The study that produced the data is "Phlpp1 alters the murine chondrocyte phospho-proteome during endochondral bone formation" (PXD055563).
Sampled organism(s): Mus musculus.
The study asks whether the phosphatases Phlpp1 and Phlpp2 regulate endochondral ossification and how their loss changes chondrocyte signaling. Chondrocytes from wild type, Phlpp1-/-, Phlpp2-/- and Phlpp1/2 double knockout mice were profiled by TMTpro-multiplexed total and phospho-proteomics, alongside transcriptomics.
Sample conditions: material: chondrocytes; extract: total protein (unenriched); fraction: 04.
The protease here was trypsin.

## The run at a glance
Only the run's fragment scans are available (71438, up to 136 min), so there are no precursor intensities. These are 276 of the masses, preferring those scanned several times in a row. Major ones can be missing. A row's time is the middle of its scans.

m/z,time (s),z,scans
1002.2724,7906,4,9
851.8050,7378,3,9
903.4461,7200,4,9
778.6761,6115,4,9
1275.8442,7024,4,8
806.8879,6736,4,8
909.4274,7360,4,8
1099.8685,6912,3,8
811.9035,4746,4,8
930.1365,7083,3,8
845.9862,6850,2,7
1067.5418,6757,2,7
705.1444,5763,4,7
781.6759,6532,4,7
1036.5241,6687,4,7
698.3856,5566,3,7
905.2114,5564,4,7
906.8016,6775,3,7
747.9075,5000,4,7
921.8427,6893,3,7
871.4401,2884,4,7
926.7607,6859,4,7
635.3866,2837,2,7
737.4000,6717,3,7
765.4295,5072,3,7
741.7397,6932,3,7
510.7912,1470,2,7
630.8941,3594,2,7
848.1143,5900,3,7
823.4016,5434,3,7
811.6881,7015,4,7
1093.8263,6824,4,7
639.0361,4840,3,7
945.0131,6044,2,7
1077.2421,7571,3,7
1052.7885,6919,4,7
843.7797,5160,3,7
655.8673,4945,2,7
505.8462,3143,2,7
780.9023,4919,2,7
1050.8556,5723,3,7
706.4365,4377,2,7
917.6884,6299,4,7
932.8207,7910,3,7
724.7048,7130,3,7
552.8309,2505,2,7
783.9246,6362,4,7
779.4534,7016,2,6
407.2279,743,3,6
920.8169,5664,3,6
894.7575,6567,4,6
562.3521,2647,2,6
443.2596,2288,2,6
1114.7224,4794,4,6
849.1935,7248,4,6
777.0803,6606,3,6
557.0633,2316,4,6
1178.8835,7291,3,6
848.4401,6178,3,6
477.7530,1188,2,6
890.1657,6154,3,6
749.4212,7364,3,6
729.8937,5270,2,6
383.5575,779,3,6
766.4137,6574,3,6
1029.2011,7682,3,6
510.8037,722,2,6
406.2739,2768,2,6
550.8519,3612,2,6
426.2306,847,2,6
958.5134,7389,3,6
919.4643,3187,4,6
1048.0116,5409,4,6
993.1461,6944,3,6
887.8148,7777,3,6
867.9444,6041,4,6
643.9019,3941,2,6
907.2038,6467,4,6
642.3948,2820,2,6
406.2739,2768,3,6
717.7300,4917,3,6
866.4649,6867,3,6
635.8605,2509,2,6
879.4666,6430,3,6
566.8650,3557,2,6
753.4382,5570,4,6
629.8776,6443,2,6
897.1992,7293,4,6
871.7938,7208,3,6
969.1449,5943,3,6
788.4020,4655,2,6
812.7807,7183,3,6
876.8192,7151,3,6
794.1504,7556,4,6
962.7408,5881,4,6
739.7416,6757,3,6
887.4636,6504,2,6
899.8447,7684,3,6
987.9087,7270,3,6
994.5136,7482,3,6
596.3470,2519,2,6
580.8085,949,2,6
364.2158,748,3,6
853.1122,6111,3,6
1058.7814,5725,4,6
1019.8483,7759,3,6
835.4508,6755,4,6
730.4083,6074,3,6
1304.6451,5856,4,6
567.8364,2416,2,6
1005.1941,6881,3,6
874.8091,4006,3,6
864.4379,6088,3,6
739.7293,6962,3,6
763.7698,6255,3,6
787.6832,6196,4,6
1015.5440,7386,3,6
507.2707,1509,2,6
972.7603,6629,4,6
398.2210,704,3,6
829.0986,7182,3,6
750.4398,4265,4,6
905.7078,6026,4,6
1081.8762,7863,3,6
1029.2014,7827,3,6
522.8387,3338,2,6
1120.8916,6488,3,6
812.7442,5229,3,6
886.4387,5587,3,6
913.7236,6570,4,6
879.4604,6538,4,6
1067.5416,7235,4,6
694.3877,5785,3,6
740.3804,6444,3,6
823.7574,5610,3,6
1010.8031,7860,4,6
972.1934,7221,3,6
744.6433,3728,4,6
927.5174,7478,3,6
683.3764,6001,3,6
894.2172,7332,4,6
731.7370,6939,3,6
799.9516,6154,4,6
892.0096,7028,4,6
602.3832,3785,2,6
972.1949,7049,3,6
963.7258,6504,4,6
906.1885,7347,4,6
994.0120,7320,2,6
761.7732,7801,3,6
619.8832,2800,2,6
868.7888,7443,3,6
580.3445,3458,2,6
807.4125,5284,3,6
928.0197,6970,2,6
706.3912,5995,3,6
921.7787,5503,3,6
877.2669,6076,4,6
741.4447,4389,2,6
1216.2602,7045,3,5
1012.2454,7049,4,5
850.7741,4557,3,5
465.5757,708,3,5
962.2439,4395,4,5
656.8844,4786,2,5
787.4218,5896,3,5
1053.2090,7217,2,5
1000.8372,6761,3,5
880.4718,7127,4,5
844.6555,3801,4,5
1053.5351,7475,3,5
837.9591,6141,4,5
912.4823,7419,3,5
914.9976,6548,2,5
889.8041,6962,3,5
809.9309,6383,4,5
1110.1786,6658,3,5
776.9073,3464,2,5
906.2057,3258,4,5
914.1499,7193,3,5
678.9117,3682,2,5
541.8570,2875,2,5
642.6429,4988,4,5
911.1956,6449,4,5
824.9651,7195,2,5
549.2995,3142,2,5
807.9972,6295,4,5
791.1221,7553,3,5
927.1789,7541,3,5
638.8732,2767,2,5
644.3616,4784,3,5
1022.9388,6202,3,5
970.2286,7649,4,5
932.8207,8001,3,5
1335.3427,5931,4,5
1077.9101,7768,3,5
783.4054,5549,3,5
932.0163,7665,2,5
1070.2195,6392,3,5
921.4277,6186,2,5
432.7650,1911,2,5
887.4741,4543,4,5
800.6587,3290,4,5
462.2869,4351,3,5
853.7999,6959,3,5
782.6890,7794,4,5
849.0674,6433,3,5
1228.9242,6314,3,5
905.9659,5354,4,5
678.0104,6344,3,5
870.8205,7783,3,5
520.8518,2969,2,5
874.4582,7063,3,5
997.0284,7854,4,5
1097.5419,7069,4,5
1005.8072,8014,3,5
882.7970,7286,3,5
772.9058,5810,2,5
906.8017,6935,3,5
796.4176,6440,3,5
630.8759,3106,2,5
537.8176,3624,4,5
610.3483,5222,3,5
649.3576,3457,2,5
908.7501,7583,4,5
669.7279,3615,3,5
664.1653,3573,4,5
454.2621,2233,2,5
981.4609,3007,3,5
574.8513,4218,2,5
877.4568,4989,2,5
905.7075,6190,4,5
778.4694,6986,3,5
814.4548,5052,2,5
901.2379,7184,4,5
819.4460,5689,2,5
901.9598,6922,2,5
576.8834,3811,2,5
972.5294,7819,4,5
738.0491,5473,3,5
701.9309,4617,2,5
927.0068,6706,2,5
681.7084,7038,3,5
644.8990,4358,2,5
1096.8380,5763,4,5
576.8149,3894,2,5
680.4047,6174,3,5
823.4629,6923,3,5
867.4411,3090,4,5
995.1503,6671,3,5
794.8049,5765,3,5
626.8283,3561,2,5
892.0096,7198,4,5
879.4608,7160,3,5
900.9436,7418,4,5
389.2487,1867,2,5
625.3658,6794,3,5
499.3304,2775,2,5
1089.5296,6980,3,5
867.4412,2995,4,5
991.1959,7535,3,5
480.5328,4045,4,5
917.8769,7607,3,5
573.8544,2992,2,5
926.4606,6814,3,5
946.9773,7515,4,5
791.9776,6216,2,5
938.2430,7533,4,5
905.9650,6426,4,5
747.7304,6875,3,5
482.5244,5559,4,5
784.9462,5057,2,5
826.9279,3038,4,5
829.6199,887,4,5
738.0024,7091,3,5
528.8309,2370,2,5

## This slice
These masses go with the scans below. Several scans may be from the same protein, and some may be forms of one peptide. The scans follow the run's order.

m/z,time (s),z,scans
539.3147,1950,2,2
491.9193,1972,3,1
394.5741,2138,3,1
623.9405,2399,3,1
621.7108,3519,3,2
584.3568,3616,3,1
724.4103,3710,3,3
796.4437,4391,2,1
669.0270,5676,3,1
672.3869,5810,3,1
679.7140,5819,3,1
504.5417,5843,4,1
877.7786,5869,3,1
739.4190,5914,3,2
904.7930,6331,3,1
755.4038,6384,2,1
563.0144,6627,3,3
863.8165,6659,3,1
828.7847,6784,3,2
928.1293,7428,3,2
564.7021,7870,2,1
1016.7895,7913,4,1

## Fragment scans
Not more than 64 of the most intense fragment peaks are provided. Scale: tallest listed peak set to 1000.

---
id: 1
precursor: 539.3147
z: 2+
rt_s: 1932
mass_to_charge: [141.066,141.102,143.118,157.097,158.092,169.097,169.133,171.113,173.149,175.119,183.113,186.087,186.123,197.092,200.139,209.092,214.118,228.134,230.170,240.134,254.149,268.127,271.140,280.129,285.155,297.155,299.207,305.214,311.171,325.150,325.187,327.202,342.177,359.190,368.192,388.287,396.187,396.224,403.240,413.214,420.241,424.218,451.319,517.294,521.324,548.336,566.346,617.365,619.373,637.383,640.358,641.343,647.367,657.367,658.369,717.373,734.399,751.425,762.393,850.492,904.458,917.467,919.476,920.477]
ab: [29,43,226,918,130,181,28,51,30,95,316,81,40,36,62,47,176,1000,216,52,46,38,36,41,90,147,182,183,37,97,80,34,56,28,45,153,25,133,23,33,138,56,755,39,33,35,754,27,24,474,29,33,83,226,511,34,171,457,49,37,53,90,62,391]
Call: VGAVNADK[+304.2071], firm, 99%
From: Protein disulfide-isomerase A6 (Pdia6, Q922R8)
Ion assignments: 143.12 = int AV-CO; 157.10 = b2; 158.09 = int NA-CO; 171.11 = int AV; 186.09 = int NA; 186.12 = int VN-CO; 200.14 = a3; 214.12 = int VN; 228.13 = b3; 285.16 = int AVN; 299.21 = a4; 305.21 = cleaved tag; 327.20 = b4; 342.18 = int GAVN; 424.22 = b5-NH3; 451.32 = y1; 548.34 = y2-H2O; 566.35 = y2; 619.37 = y3-H2O; 637.38 = y3; 734.40 = y4-NH3; 751.43 = y4; 850.49 = y5

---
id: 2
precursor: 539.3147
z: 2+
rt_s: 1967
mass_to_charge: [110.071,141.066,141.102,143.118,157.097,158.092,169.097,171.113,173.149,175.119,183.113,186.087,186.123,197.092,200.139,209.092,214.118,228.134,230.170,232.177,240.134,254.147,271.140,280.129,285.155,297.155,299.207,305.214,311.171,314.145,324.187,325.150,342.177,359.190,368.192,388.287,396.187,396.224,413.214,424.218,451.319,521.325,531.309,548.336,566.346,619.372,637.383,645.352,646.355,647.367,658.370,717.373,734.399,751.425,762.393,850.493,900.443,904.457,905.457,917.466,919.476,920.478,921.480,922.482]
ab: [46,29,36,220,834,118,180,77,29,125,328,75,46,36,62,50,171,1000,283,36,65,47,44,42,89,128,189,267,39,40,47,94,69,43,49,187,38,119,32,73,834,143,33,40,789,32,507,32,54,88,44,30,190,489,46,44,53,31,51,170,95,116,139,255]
The same precursor as scan 1. The peaks in common include scan 1's b2, b3, y1, y2, y3, y4 and y5.
Call: VGAVNADK[+304.2071], firm, 99%
From: Protein disulfide-isomerase A6 (Pdia6, Q922R8)
Ion assignments: 143.12 = int AV-CO; 157.10 = b2; 158.09 = int NA-CO; 171.11 = int AV; 186.09 = int NA; 186.12 = int VN-CO; 200.14 = a3; 214.12 = int VN; 228.13 = b3; 285.16 = int AVN; 305.21 = cleaved tag; 342.18 = int GAVN; 424.22 = b5-NH3; 451.32 = y1; 548.34 = y2-H2O; 566.35 = y2; 619.37 = y3-H2O; 637.38 = y3; 734.40 = y4-NH3; 751.43 = y4; 850.49 = y5

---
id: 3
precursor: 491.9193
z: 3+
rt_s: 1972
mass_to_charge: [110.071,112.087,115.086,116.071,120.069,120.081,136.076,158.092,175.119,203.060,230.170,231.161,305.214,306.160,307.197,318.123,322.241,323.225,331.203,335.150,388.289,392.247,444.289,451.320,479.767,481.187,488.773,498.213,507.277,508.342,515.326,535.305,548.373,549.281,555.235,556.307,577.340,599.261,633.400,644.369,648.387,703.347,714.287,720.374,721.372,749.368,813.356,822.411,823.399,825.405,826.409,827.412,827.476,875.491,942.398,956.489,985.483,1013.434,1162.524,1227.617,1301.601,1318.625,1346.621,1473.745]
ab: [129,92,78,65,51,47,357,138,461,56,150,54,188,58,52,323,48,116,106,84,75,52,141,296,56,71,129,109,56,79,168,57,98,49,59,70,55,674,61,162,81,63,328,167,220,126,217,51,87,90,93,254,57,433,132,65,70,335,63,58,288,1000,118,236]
Call: [+304.2071]-RAEVDTYC[+57.0215]R, firm, 99%
From: MHC class II antigen E beta (H2-Eb1, A0A2Z4T259)
Ion assignments: 112.09 = imm R-NH3; 136.08 = imm Y; 158.09 = y1-NH3; 175.12 = y1; 231.16 = b1++; 305.21 = cleaved tag; 318.12 = y2-NH3; 331.20 = b3++; 335.15 = y2; 479.77 = b6-H2O++; 481.19 = y3-NH3; 488.77 = b6++; 498.21 = y3; 515.33 = b2-NH3; 599.26 = y4; 633.40 = a3; 644.37 = b3-NH3; 714.29 = y5; 813.36 = y6; 875.49 = b5; 942.40 = y7; 1013.43 = y8; 1473.75 = precursor

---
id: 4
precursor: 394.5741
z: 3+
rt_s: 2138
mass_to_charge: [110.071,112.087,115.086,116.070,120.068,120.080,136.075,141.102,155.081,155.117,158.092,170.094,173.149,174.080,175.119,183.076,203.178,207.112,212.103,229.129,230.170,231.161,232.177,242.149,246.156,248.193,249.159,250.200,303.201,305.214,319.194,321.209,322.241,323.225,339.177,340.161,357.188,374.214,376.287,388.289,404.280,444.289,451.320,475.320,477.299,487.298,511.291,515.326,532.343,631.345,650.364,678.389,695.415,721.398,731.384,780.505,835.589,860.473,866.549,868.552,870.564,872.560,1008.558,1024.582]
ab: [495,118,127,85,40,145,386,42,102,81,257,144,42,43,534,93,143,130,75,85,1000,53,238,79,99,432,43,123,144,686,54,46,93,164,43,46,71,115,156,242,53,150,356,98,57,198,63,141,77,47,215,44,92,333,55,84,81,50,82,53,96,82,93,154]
Call: [+304.2071]-RAYLQAR, firm, 99%
From: Fatty acid synthase (Fasn, P19096)
Ion assignments: 112.09 = imm R-NH3; 136.08 = imm Y; 158.09 = y1-NH3; 175.12 = y1; 229.13 = y2-NH3; 231.16 = b1++; 246.16 = y2; 305.21 = cleaved tag; 357.19 = y3-NH3; 374.21 = y3; 487.30 = y4; 515.33 = b2-NH3; 650.36 = y5; 678.39 = b3-NH3; 695.42 = b3; 721.40 = y6

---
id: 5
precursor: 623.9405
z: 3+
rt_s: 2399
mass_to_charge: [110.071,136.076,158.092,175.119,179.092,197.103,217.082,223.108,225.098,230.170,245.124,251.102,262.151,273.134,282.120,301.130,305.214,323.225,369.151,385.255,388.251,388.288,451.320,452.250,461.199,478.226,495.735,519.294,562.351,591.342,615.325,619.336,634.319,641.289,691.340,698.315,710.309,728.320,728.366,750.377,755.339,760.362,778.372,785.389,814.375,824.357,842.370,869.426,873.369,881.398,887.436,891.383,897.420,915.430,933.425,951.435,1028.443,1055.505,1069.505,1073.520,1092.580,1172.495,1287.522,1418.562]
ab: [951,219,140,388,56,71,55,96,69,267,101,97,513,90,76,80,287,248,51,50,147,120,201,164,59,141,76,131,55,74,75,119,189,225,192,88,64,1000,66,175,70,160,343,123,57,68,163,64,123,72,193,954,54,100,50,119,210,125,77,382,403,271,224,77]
Call: [+304.2071]-M[+15.9949]MN[+0.9840]GSHYSYSESR, firm, 98%
From: Parkinson disease protein 7 homolog (Park7, Q99LX0)
Ion assignments: 110.07 = imm H; 136.08 = imm Y; 158.09 = y1-NH3; 175.12 = y1; 197.10 = int SH-CO; 217.08 = int SE; 223.11 = int YS-CO; 225.10 = int SH; 245.12 = y2-NH3; 251.10 = int YS; 262.15 = y2; 273.13 = int HY-CO; 282.12 = int GSH; 301.13 = int HY; 305.21 = cleaved tag; 452.25 = b1; 461.20 = y4-NH3; 478.23 = y4; 519.29 = b2-CH4SO; 634.32 = b3-CH4SO; 641.29 = y5; 691.34 = b4-CH4SO; 698.32 = b3; 710.31 = y6-H2O; 728.32 = y6; 755.34 = b4; 778.37 = b5-CH4SO; 814.38 = a5; 824.36 = b5-H2O; 842.37 = b5; 873.37 = y7-H2O; 891.38 = y7; 915.43 = b6-CH4SO; 1028.44 = y8; 1172.50 = y10; 1287.52 = y11; 1418.56 = y12

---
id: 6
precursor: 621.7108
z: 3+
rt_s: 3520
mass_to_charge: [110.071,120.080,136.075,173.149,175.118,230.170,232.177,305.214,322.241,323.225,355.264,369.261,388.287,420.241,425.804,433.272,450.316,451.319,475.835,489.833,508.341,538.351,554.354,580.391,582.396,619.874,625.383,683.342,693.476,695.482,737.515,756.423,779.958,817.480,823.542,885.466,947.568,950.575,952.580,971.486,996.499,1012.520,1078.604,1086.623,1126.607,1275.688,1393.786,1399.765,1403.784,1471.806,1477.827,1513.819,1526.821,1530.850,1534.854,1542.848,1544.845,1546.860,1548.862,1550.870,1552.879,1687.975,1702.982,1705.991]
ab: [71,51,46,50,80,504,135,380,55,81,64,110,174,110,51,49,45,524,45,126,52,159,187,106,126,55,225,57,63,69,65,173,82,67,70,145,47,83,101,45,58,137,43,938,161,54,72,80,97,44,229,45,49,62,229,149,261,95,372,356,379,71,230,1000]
Call: [+304.2071]-K[+304.2071]LQEMSSK[+304.2071], firm, 99%
From: Fatty acid synthase (Fasn, P19096)
Ion assignments: 305.21 = cleaved tag; 369.26 = b1++; 425.80 = b2++; 451.32 = y1; 489.83 = b3++; 538.35 = y2; 554.35 = b4++; 619.87 = b5++; 625.38 = y3; 737.52 = b1; 756.42 = y4; 885.47 = y5; 996.50 = y6-NH3; 1126.61 = y7

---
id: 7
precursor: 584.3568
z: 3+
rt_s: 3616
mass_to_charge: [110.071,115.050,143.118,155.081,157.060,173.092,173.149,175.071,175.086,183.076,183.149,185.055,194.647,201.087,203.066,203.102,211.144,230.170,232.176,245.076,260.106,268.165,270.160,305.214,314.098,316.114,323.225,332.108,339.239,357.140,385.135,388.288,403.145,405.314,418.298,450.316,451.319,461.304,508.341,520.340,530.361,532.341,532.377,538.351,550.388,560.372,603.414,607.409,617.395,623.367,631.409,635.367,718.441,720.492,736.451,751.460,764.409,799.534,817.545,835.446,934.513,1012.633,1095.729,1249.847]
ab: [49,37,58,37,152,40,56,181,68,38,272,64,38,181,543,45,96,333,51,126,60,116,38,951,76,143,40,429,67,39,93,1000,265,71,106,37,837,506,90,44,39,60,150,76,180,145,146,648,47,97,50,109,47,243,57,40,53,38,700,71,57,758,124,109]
Call: SDEAVK[+304.2071]PLGVK[+304.2071], firm, 99%
From: Fatty acid synthase (Fasn, P19096)
Ion assignments: 175.07 = a2; 185.06 = b2-H2O; 203.07 = b2; 268.17 = int PLG; 305.21 = cleaved tag; 314.10 = b3-H2O; 316.11 = int DEA; 332.11 = b3; 385.14 = b4-H2O; 403.15 = b4; 451.32 = y1; 532.38 = y2-H2O; 550.39 = y2; 603.41 = int AVK[+304.2071]; 607.41 = y3; 720.49 = y4; 817.55 = y5; 934.51 = b6; 1249.85 = y6

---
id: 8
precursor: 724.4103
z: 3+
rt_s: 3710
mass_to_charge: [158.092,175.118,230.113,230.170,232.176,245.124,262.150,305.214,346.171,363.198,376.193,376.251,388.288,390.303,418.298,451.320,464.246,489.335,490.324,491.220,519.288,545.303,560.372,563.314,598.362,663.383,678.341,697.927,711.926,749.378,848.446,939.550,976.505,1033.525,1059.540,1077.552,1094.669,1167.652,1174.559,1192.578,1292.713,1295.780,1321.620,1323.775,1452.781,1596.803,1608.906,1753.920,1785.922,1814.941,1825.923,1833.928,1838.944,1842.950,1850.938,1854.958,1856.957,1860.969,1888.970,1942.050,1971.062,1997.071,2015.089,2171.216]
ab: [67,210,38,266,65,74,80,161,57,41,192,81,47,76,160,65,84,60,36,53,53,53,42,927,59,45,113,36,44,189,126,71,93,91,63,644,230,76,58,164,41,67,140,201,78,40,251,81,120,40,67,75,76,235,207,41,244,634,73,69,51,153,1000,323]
Call: [+304.2071]-LK[+304.2071]EDTQVADVTTSR, firm, 99%
From: Fatty acid synthase (Fasn, P19096)
Ion assignments: 158.09 = y1-NH3; 175.12 = y1; 230.11 = int TQ; 245.12 = y2-NH3; 262.15 = y2; 305.21 = cleaved tag; 346.17 = y3-NH3; 363.20 = y3; 390.30 = a1; 418.30 = b1; 464.25 = y4; 490.32 = b3++; 545.30 = y5-H2O; 563.31 = y5; 598.36 = b5++; 678.34 = y6; 711.93 = b7++; 749.38 = y7; 848.45 = y8; 976.51 = y9; 1059.54 = y10-H2O; 1077.55 = y10; 1094.67 = b4; 1174.56 = y11-H2O; 1192.58 = y11; 1295.78 = a6; 1321.62 = y12; 1323.78 = b6; 1608.91 = b9; 1753.92 = y13; 2171.22 = precursor

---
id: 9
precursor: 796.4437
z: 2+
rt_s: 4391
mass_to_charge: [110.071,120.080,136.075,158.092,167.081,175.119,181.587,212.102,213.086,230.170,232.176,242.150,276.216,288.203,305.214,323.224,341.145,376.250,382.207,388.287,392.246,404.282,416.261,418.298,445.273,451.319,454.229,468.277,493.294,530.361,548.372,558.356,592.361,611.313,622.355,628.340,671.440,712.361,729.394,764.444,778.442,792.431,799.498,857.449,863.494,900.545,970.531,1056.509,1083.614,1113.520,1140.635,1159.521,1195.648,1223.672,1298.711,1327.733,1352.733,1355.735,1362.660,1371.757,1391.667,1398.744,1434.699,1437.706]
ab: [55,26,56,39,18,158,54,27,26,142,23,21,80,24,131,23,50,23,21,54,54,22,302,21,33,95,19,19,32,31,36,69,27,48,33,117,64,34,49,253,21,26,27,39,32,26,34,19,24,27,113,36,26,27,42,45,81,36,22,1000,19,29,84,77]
Call: [+304.2071]-M[+15.9949]GLIQTPDQLR, firm, 99%
From: Tyrosine-protein phosphatase non-receptor type 2 (Ptpn2, Q06180)
Ion assignments: 158.09 = y1-NH3; 175.12 = y1; 288.20 = y2; 305.21 = cleaved tag; 341.15 = int PDQ; 416.26 = y3; 445.27 = b2-CH4SO; 454.23 = int PDQL; 558.36 = b3-CH4SO; 611.31 = y5-NH3; 622.36 = b3; 628.34 = y5; 671.44 = b4-CH4SO; 712.36 = y6-NH3; 729.39 = y6; 764.44 = precursor-CH4SO++; 799.50 = b5-CH4SO; 857.45 = y7; 863.49 = b5; 900.55 = b6-CH4SO; 970.53 = y8; 1083.61 = y9; 1140.64 = y10

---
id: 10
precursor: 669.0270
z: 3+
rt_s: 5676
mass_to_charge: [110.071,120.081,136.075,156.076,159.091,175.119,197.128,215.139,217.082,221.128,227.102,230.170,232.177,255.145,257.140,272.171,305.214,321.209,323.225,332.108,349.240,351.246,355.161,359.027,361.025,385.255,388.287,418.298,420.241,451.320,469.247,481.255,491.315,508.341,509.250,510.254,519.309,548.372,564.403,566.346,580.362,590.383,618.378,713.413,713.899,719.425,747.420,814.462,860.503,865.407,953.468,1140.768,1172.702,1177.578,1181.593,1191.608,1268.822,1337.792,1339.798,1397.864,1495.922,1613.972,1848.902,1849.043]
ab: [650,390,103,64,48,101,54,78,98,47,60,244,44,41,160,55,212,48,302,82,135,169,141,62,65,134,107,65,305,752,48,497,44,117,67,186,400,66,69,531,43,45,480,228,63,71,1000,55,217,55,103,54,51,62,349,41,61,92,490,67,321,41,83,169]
Call: [+304.2071]-DVVELTDDTFDK[+304.2071], firm, 99%
From: Protein disulfide-isomerase A6 (Pdia6, Q922R8)
Ion assignments: 120.08 = imm F; 197.13 = int LT-H2O; 215.14 = int LT; 217.08 = int TD; 305.21 = cleaved tag; 332.11 = int TDD; 420.24 = b1; 451.32 = y1; 491.32 = a2; 519.31 = b2; 566.35 = y2; 590.38 = a3; 618.38 = b3; 713.41 = y3; 719.43 = a4; 747.42 = b4; 814.46 = y4; 860.50 = b5; 1191.61 = b8

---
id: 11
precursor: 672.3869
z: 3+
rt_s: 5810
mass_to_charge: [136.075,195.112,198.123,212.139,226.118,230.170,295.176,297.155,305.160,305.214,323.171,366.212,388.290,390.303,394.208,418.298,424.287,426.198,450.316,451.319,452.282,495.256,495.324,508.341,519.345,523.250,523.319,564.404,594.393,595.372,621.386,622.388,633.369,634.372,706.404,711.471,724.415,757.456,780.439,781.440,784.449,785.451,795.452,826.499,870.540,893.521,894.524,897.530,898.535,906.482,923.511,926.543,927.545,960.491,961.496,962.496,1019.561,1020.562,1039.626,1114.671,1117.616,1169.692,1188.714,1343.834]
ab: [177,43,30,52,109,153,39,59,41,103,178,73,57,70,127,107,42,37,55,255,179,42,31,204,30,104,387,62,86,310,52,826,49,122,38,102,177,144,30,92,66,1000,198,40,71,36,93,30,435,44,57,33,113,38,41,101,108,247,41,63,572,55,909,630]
Call: [+304.2071]-FAVYLPPQAESGK[+304.2071], firm, 99%
From: S-formylglutathione hydrolase (Esd, Q9R0P3)
Ion assignments: 136.08 = imm Y; 195.11 = int PP; 198.12 = int PQ-CO; 226.12 = int PQ; 297.16 = int PQA; 305.21 = cleaved tag; 323.17 = int PPQ; 394.21 = int PPQA; 424.29 = a1; 426.20 = int PQAE; 451.32 = y1; 452.28 = b1; 495.32 = a2; 508.34 = y2; 523.25 = int PPQAE; 523.32 = b2; 594.39 = a3; 595.37 = y3; 622.39 = b3; 706.40 = y4-H2O; 724.42 = y4; 757.46 = a4; 785.45 = b4; 795.45 = y5; 870.54 = a5; 898.54 = b5; 906.48 = y6-NH3; 923.51 = y6; 1020.56 = y7; 1117.62 = y8

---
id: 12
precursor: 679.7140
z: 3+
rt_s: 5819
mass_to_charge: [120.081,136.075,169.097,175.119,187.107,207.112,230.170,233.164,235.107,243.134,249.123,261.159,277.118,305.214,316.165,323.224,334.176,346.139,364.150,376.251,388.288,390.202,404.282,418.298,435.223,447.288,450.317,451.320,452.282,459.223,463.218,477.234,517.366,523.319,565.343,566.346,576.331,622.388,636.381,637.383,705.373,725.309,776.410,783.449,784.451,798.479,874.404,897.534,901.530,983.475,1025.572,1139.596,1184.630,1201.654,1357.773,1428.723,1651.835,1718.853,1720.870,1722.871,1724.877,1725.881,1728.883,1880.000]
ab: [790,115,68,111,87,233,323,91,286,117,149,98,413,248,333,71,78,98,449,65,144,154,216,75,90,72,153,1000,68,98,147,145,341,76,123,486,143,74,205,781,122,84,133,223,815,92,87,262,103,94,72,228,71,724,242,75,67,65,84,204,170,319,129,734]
Call: not identified

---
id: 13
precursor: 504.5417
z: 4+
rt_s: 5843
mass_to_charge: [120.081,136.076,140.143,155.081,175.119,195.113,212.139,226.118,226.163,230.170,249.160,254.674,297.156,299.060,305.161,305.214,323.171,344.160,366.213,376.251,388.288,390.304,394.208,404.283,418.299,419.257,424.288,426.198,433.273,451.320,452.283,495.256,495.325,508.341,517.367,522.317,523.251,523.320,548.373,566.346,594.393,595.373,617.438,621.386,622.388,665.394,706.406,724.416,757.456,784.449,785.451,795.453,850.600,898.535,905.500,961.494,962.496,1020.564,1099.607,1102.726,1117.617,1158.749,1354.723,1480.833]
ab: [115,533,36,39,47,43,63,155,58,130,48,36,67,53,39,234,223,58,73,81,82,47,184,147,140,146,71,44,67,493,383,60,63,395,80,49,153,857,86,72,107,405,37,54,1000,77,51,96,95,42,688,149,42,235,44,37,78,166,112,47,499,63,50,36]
The same neutral mass as scan 11, at another charge. The peaks in common include that scan's b5, y1, y2, y3, y4, y5, y7 and y8.
Call: [+304.2071]-FAVYLPPQAESGK[+304.2071], firm, 99%
From: S-formylglutathione hydrolase (Esd, Q9R0P3)
Ion assignments: 120.08 = imm F; 136.08 = imm Y; 195.11 = int PP; 226.12 = int PQ; 226.16 = y1++; 254.67 = y2++; 297.16 = int PQA; 305.21 = cleaved tag; 323.17 = int PPQ; 394.21 = int PPQA; 424.29 = a1; 426.20 = int PQAE; 451.32 = y1; 452.28 = b1; 495.33 = a2; 508.34 = y2; 523.25 = int PPQAE; 523.32 = b2; 594.39 = a3; 595.37 = y3; 622.39 = b3; 706.41 = y4-H2O; 724.42 = y4; 757.46 = a4; 785.45 = b4; 795.45 = y5; 898.54 = b5; 905.50 = y6-H2O; 1020.56 = y7; 1099.61 = y8-H2O; 1117.62 = y8

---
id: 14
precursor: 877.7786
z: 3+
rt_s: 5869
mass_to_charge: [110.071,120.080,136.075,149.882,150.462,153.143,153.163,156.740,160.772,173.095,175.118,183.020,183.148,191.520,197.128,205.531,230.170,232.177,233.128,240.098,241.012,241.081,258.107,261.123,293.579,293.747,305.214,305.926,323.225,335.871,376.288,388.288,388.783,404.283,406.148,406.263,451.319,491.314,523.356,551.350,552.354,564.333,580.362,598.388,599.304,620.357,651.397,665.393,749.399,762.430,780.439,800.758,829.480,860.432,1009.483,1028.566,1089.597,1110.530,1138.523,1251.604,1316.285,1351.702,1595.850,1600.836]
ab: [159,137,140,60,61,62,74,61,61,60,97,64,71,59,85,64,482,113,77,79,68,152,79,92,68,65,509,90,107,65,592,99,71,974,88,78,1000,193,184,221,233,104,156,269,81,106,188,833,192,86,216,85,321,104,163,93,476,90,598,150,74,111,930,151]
Call: [+304.2071]-SVEEEMELQEETLEAEK[+304.2071], firm, 98%
From: Cationic amino acid transporter 3 (Slc7a3, P70423)
Ion assignments: 305.21 = cleaved tag; 451.32 = y1; 491.31 = b2; 580.36 = y2; 620.36 = b3; 651.40 = y3; 749.40 = b4; 762.43 = y4-H2O; 780.44 = y4; 860.43 = b5-H2O; 1009.48 = b6; 1110.53 = a7; 1138.52 = b7; 1251.60 = b8

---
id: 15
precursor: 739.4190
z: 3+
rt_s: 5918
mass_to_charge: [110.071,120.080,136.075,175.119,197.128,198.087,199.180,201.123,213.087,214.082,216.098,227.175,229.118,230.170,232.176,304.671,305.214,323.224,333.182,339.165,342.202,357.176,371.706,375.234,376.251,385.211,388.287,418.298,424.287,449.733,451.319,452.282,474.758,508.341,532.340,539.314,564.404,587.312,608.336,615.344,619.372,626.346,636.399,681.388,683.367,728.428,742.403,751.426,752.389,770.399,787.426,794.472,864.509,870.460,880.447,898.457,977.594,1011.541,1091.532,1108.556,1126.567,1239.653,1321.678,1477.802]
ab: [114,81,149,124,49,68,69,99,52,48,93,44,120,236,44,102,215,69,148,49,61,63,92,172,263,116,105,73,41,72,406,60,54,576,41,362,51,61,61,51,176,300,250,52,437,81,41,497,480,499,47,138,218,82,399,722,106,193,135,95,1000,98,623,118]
Call: [+304.2071]-AYSGSQIDILIDQGK[+304.2071], firm, 99%
From: S-formylglutathione hydrolase (Esd, Q9R0P3)
Ion assignments: 136.08 = imm Y; 198.09 = int SQ-H2O; 199.18 = int IL-CO; 201.12 = int ID-CO; 216.10 = int SQ; 227.18 = int IL; 229.12 = int ID; 305.21 = cleaved tag; 342.20 = int IDI; 357.18 = int QID; 376.25 = b1; 451.32 = y1; 508.34 = y2; 539.31 = b2; 608.34 = b3-H2O; 619.37 = y3-NH3; 626.35 = b3; 636.40 = y3; 683.37 = b4; 742.40 = a5; 751.43 = y4; 752.39 = b5-H2O; 770.40 = b5; 864.51 = y5; 870.46 = a6; 880.45 = b6-H2O; 898.46 = b6; 977.59 = y6; 1011.54 = b7; 1108.56 = b8-H2O; 1126.57 = b8; 1239.65 = b9

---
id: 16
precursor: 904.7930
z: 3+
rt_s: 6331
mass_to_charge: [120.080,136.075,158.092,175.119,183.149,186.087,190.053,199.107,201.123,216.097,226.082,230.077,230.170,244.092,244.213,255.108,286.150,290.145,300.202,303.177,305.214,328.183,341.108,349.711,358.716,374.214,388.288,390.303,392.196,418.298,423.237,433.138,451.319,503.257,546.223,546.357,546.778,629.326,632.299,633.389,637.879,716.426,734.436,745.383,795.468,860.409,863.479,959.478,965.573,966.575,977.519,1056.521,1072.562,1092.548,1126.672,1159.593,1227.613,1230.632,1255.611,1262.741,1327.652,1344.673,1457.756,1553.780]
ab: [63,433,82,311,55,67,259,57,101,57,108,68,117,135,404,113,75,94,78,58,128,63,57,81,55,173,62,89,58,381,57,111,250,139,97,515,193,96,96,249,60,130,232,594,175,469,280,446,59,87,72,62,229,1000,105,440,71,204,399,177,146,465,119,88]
Call: [+304.2071]-LQSTENDYINASLVDIEEAQR, firm, 99%
From: Tyrosine-protein phosphatase non-receptor type 2 (Ptpn2, Q06180)
Ion assignments: 136.08 = imm Y; 158.09 = y1-NH3; 175.12 = y1; 186.09 = int NA; 201.12 = int SL; 216.10 = int QS; 226.08 = int EN-H2O; 230.08 = int ND; 244.09 = int EN; 286.15 = y2-NH3; 303.18 = y2; 305.21 = cleaved tag; 374.21 = y3; 390.30 = a1; 418.30 = b1; 503.26 = y4; 546.36 = b2; 632.30 = y5; 633.39 = b3; 716.43 = b4-H2O; 734.44 = b4; 745.38 = y6; 860.41 = y7; 863.48 = b5; 959.48 = y8; 977.52 = b6; 1072.56 = y9; 1092.55 = b7; 1159.59 = y10; 1227.61 = a8; 1230.63 = y11; 1255.61 = b8; 1327.65 = y12-NH3; 1344.67 = y12; 1457.76 = y13; 1553.78 = b11

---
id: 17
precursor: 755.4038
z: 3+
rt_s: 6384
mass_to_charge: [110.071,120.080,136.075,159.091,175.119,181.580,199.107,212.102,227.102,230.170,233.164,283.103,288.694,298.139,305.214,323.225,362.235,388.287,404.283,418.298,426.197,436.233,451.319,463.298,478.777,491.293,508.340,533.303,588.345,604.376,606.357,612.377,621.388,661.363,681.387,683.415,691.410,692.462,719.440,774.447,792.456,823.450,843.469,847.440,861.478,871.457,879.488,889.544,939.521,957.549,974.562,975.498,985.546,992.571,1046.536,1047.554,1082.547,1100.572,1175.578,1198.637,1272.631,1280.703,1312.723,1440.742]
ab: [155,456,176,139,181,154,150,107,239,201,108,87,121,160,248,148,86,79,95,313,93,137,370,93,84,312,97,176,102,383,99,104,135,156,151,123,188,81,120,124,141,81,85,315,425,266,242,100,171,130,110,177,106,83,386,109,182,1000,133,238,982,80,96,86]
Call: [+304.2071]-WLSTSIPEAQWQSSLAR, firm, 99%
From: Fatty acid synthase (Fasn, P19096)
Ion assignments: 159.09 = imm W; 175.12 = y1; 298.14 = int PEA; 305.21 = cleaved tag; 426.20 = int PEAQ; 463.30 = a1; 491.29 = b1; 533.30 = y5; 604.38 = b2; 661.36 = y6; 691.41 = b3; 774.45 = b4-H2O; 792.46 = b4; 847.44 = y7; 861.48 = b5-H2O; 879.49 = b5; 974.56 = b6-H2O; 975.50 = y8; 992.57 = b6; 1046.54 = y9; 1175.58 = y10; 1272.63 = y11

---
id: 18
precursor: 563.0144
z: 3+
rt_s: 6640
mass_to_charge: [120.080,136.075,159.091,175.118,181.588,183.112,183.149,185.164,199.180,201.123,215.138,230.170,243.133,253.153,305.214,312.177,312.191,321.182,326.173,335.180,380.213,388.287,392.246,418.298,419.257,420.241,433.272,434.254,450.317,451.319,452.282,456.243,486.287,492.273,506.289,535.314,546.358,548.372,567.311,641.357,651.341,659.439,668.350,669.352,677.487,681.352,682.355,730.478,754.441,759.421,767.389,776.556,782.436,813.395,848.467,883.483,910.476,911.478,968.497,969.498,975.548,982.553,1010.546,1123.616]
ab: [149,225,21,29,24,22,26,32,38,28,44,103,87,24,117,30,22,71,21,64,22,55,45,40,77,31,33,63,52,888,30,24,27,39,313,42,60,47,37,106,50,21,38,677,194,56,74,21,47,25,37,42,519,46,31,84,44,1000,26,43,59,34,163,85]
Call: [+304.2071]-NSYLEVLLK[+304.2071], firm, 99%
From: Protein disulfide-isomerase A6 (Pdia6, Q922R8)
Ion assignments: 136.08 = imm Y; 215.14 = int LE-CO; 243.13 = int LE; 305.21 = cleaved tag; 419.26 = b1; 451.32 = y1; 506.29 = b2; 641.36 = a3; 651.34 = b3-H2O; 669.35 = b3; 677.49 = y3; 754.44 = a4; 776.56 = y4; 782.44 = b4; 883.48 = a5; 911.48 = b5; 982.55 = a6; 1010.55 = b6

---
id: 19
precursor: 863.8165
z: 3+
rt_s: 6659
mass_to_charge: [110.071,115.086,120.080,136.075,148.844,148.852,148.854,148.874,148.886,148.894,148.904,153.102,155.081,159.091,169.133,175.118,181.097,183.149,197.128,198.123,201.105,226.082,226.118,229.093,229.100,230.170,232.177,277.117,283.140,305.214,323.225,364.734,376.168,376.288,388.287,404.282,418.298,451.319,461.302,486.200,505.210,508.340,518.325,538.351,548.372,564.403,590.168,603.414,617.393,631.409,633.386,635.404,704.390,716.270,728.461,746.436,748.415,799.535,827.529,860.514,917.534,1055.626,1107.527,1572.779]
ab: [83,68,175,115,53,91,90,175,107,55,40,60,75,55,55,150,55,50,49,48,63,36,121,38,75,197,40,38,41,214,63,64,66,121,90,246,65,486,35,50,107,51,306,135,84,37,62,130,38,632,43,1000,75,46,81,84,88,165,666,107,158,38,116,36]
Call: [+304.2071]-VNLPVPMFENNLGPQPSK[+304.2071], firm, 99%
From: Coiled-coil domain-containing protein 8 homolog (Ccdc8, D3YZV8)
Ion assignments: 120.08 = imm F; 155.08 = int GP; 169.13 = int PV-CO; 197.13 = int PV; 198.12 = int PQ-CO; 201.11 = int PM-CO; 226.12 = int PQ; 229.09 = int NN; 229.10 = int PM; 277.12 = int FE; 283.14 = int GPQ; 305.21 = cleaved tag; 376.17 = int PMF; 376.29 = a1; 404.28 = b1; 451.32 = y1; 505.21 = int PMFE; 518.33 = b2; 538.35 = y2; 603.41 = a3; 617.39 = y3-H2O; 631.41 = b3; 635.40 = y3; 728.46 = b4; 746.44 = y4-NH3; 799.54 = a5; 827.53 = b5; 860.51 = y5; 917.53 = y6; 1055.63 = b7

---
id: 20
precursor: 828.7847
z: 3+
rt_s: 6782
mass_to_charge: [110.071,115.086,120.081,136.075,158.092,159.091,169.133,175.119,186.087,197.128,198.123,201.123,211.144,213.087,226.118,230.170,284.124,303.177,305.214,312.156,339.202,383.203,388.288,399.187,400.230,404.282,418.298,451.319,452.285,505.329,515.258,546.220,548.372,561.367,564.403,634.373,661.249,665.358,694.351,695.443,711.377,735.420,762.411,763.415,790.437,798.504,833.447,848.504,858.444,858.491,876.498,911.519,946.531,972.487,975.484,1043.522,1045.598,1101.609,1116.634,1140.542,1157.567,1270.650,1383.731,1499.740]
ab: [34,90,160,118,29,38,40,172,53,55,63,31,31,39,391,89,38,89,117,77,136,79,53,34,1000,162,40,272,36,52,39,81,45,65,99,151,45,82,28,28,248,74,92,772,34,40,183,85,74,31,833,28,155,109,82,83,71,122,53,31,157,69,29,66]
Call: [+304.2071]-VTEELPQLINANFPVDPQR, firm, 99%
From: S-formylglutathione hydrolase (Esd, Q9R0P3)
Ion assignments: 120.08 = imm F; 158.09 = y1-NH3; 169.13 = int PV-CO; 175.12 = y1; 186.09 = int NA; 197.13 = int PV; 198.12 = int PQ-CO; 211.14 = int LP; 213.09 = int DP; 226.12 = int PQ; 303.18 = y2; 305.21 = cleaved tag; 312.16 = int PVD; 339.20 = int LPQ; 383.20 = y3-NH3; 400.23 = y3; 404.28 = b1; 452.29 = int LPQL; 505.33 = b2; 515.26 = y4; 634.37 = b3; 694.35 = y6-NH3; 711.38 = y6; 735.42 = a4; 763.42 = b4; 848.50 = a5; 858.44 = y7; 858.49 = b5-H2O; 876.50 = b5; 972.49 = y8; 1043.52 = y9; 1101.61 = b7; 1140.54 = y10-NH3; 1157.57 = y10; 1270.65 = y11; 1383.73 = y12

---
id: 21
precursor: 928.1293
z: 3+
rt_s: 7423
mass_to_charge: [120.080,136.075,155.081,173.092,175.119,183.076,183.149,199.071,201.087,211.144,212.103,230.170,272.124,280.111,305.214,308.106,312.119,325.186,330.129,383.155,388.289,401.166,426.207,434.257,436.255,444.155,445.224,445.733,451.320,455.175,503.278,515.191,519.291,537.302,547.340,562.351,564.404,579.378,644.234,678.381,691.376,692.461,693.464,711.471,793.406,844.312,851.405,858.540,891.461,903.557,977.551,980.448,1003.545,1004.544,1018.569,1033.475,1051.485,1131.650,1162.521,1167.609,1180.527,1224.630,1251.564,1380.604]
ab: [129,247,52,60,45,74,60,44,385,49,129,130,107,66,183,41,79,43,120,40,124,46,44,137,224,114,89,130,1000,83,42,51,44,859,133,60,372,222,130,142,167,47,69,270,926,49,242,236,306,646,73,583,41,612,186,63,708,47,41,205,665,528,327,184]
Call: [+304.2071]-MTPGC[+57.0215]EAEAEAEALC[+57.0215]FFIK[+304.2071], firm, 99%
From: Fatty acid synthase (Fasn, P19096)
Ion assignments: 120.08 = imm F; 155.08 = int PG; 173.09 = int EA-CO; 183.08 = int EA-H2O; 201.09 = int EA; 272.12 = int AEA; 280.11 = int C[+57.0215]F-CO; 305.21 = cleaved tag; 308.11 = int C[+57.0215]F; 312.12 = int EAE-H2O; 330.13 = int EAE; 401.17 = int EAEA; 436.26 = b1; 444.16 = int PGC[+57.0215]E; 451.32 = y1; 455.18 = int C[+57.0215]FF; 515.19 = int PGC[+57.0215]EA; 519.29 = b2-H2O; 537.30 = b2; 564.40 = y2; 644.23 = int PGC[+57.0215]EAE; 691.38 = b4; 693.46 = y3-H2O; 711.47 = y3; 851.41 = b5; 858.54 = y4; 980.45 = b6; 1018.57 = y5; 1033.48 = b7-H2O; 1051.49 = b7; 1131.65 = y6; 1162.52 = b8-H2O; 1180.53 = b8; 1251.56 = b9; 1380.60 = b10
Likely co-fragmented peptide: [+304.2071]-EIMDPLYGIAEVEIPNIQK[+304.2071] [z=3] - 547.34 = b2; 579.38 = y2; 678.38 = b3; 692.46 = y3; 793.41 = b4; 903.56 = y5; 1003.55 = b6

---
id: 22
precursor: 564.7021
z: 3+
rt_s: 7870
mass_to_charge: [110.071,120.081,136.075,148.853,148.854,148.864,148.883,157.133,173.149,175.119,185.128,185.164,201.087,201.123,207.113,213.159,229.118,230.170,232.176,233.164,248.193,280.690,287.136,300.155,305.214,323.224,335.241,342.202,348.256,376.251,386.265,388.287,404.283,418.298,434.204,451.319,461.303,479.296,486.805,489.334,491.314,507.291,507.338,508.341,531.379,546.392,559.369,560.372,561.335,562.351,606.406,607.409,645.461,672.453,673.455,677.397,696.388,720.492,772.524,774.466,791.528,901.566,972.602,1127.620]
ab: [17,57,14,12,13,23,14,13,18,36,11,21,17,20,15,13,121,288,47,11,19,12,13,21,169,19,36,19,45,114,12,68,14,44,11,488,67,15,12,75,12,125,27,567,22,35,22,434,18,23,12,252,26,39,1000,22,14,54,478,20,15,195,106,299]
Call: [+304.2071]-ALAIVEALVGK[+304.2071], firm, 99%
From: Parkinson disease protein 7 homolog (Park7, Q99LX0)
Ion assignments: 157.13 = int LA-CO; 185.13 = int LA; 185.16 = int IV-CO; 201.09 = int EA; 201.12 = int VE-CO; 213.16 = int IV; 229.12 = int VE; 300.16 = int VEA; 305.21 = cleaved tag; 342.20 = int IVE; 348.26 = a1; 376.25 = b1; 451.32 = y1; 489.33 = b2; 491.31 = y2-NH3; 508.34 = y2; 560.37 = b3; 607.41 = y3; 645.46 = a4; 673.46 = b4; 720.49 = y4; 772.52 = b5; 791.53 = y5; 901.57 = b6; 972.60 = b7

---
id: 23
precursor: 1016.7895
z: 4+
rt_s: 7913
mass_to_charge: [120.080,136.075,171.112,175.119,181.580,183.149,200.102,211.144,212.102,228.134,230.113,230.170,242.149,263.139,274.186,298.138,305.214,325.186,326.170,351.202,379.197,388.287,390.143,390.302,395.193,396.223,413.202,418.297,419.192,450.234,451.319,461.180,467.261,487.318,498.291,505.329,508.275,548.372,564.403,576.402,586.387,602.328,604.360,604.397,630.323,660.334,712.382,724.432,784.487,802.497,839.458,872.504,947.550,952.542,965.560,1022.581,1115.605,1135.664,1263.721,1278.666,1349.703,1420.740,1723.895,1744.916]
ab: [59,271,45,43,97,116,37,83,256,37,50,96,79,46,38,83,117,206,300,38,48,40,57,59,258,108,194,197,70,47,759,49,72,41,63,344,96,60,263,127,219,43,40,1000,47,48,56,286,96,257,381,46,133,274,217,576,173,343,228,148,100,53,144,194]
Call: [+304.2071]-LSVPTYGLQC[+57.0215]TQAAPLDSIPNLAAYYIDC[+57.0215]IK[+304.2071], firm, 99%
From: Fatty acid synthase (Fasn, P19096)
Ion assignments: 136.08 = imm Y; 171.11 = int GL; 183.15 = int PL-CO; 200.10 = int QA; 211.14 = int PL; 212.10 = int PN; 228.13 = int NL; 230.11 = int TQ; 242.15 = int LQ; 305.21 = cleaved tag; 325.19 = int IPN; 326.17 = int PLD; 390.14 = int QC[+57.0215]T; 390.30 = a1; 396.22 = int PNLA; 413.20 = int PLDS; 418.30 = b1; 419.19 = int PTYG; 451.32 = y1; 461.18 = int C[+57.0215]TQA; 467.26 = int PNLAA; 487.32 = b2-H2O; 505.33 = b2; 564.40 = y2; 576.40 = a3; 586.39 = b3-H2O; 604.40 = b3; 630.32 = int PNLAAY; 660.33 = int PTYGLQ; 724.43 = y3; 784.49 = b5-H2O; 802.50 = b5; 839.46 = y4; 947.55 = b6-H2O; 952.54 = y5; 965.56 = b6; 1022.58 = b7; 1115.61 = y6; 1135.66 = b8; 1263.72 = b9; 1278.67 = y7; 1349.70 = y8; 1420.74 = y9; 1723.90 = b13; 1744.92 = y12

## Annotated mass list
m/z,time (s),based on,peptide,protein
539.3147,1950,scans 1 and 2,VGAVNADK[+304.2071],Pdia6
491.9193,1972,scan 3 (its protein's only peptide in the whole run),[+304.2071]-RAEVDTYC[+57.0215]R,H2-Eb1 (rests on one peptide)
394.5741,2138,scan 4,[+304.2071]-RAYLQAR,Fasn
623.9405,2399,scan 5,[+304.2071]-M[+15.9949]MN[+0.9840]GSHYSYSESR,Park7
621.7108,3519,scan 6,[+304.2071]-K[+304.2071]LQEMSSK[+304.2071],Fasn
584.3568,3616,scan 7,SDEAVK[+304.2071]PLGVK[+304.2071],Fasn
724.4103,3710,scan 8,[+304.2071]-LK[+304.2071]EDTQVADVTTSR,Fasn
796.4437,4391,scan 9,[+304.2071]-M[+15.9949]GLIQTPDQLR,Ptpn2
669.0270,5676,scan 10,[+304.2071]-DVVELTDDTFDK[+304.2071],Pdia6
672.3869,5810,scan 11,[+304.2071]-FAVYLPPQAESGK[+304.2071],Esd
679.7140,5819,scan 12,not assigned,-
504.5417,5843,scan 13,[+304.2071]-FAVYLPPQAESGK[+304.2071],Esd
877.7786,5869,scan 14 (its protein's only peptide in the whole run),[+304.2071]-SVEEEMELQEETLEAEK[+304.2071],Slc7a3 (rests on one peptide)
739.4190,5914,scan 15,[+304.2071]-AYSGSQIDILIDQGK[+304.2071],Esd
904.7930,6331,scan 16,[+304.2071]-LQSTENDYINASLVDIEEAQR,Ptpn2
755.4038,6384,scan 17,[+304.2071]-WLSTSIPEAQWQSSLAR,Fasn
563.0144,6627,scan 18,[+304.2071]-NSYLEVLLK[+304.2071],Pdia6
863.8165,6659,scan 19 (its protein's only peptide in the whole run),[+304.2071]-VNLPVPMFENNLGPQPSK[+304.2071],Ccdc8 (rests on one peptide)
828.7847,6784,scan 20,[+304.2071]-VTEELPQLINANFPVDPQR,Esd
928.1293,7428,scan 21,[+304.2071]-MTPGC[+57.0215]EAEAEAEALC[+57.0215]FFIK[+304.2071],Fasn
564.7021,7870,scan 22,[+304.2071]-ALAIVEALVGK[+304.2071],Park7
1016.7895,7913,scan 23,[+304.2071]-LSVPTYGLQC[+57.0215]TQAAPLDSIPNLAAYYIDC[+57.0215]IK[+304.2071],Fasn

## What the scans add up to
- Scans 1, 2, 10 and 18: 3 peptides of Protein disulfide-isomerase A6 (Pdia6, Q922R8). These scans cover residues 78-85, 161-172 and 314-322 of its 440 residues.
- Scans 4, 6, 7, 8, 17, 21 and 23: 7 peptides of Fatty acid synthase (Fasn, P19096). These scans cover residues 523-533, 712-728, 1070-1083, 1698-1704, 2180-2187, 2257-2287 and 2348-2366 of its 2504 residues.
- Scans 5 and 22: 2 peptides of Parkinson disease protein 7 homolog (Park7, Q99LX0). These scans cover residues 133-145 and 165-175 of its 189 residues.
- Scans 9 and 16: 2 peptides of Tyrosine-protein phosphatase non-receptor type 2 (Ptpn2, Q06180). These scans cover residues 61-81 and 256-266 of its 406 residues.
- Scans 11, 13, 15 and 20: 3 peptides of S-formylglutathione hydrolase (Esd, Q9R0P3). These scans cover residues 32-44, 124-142 and 210-224 of its 282 residues.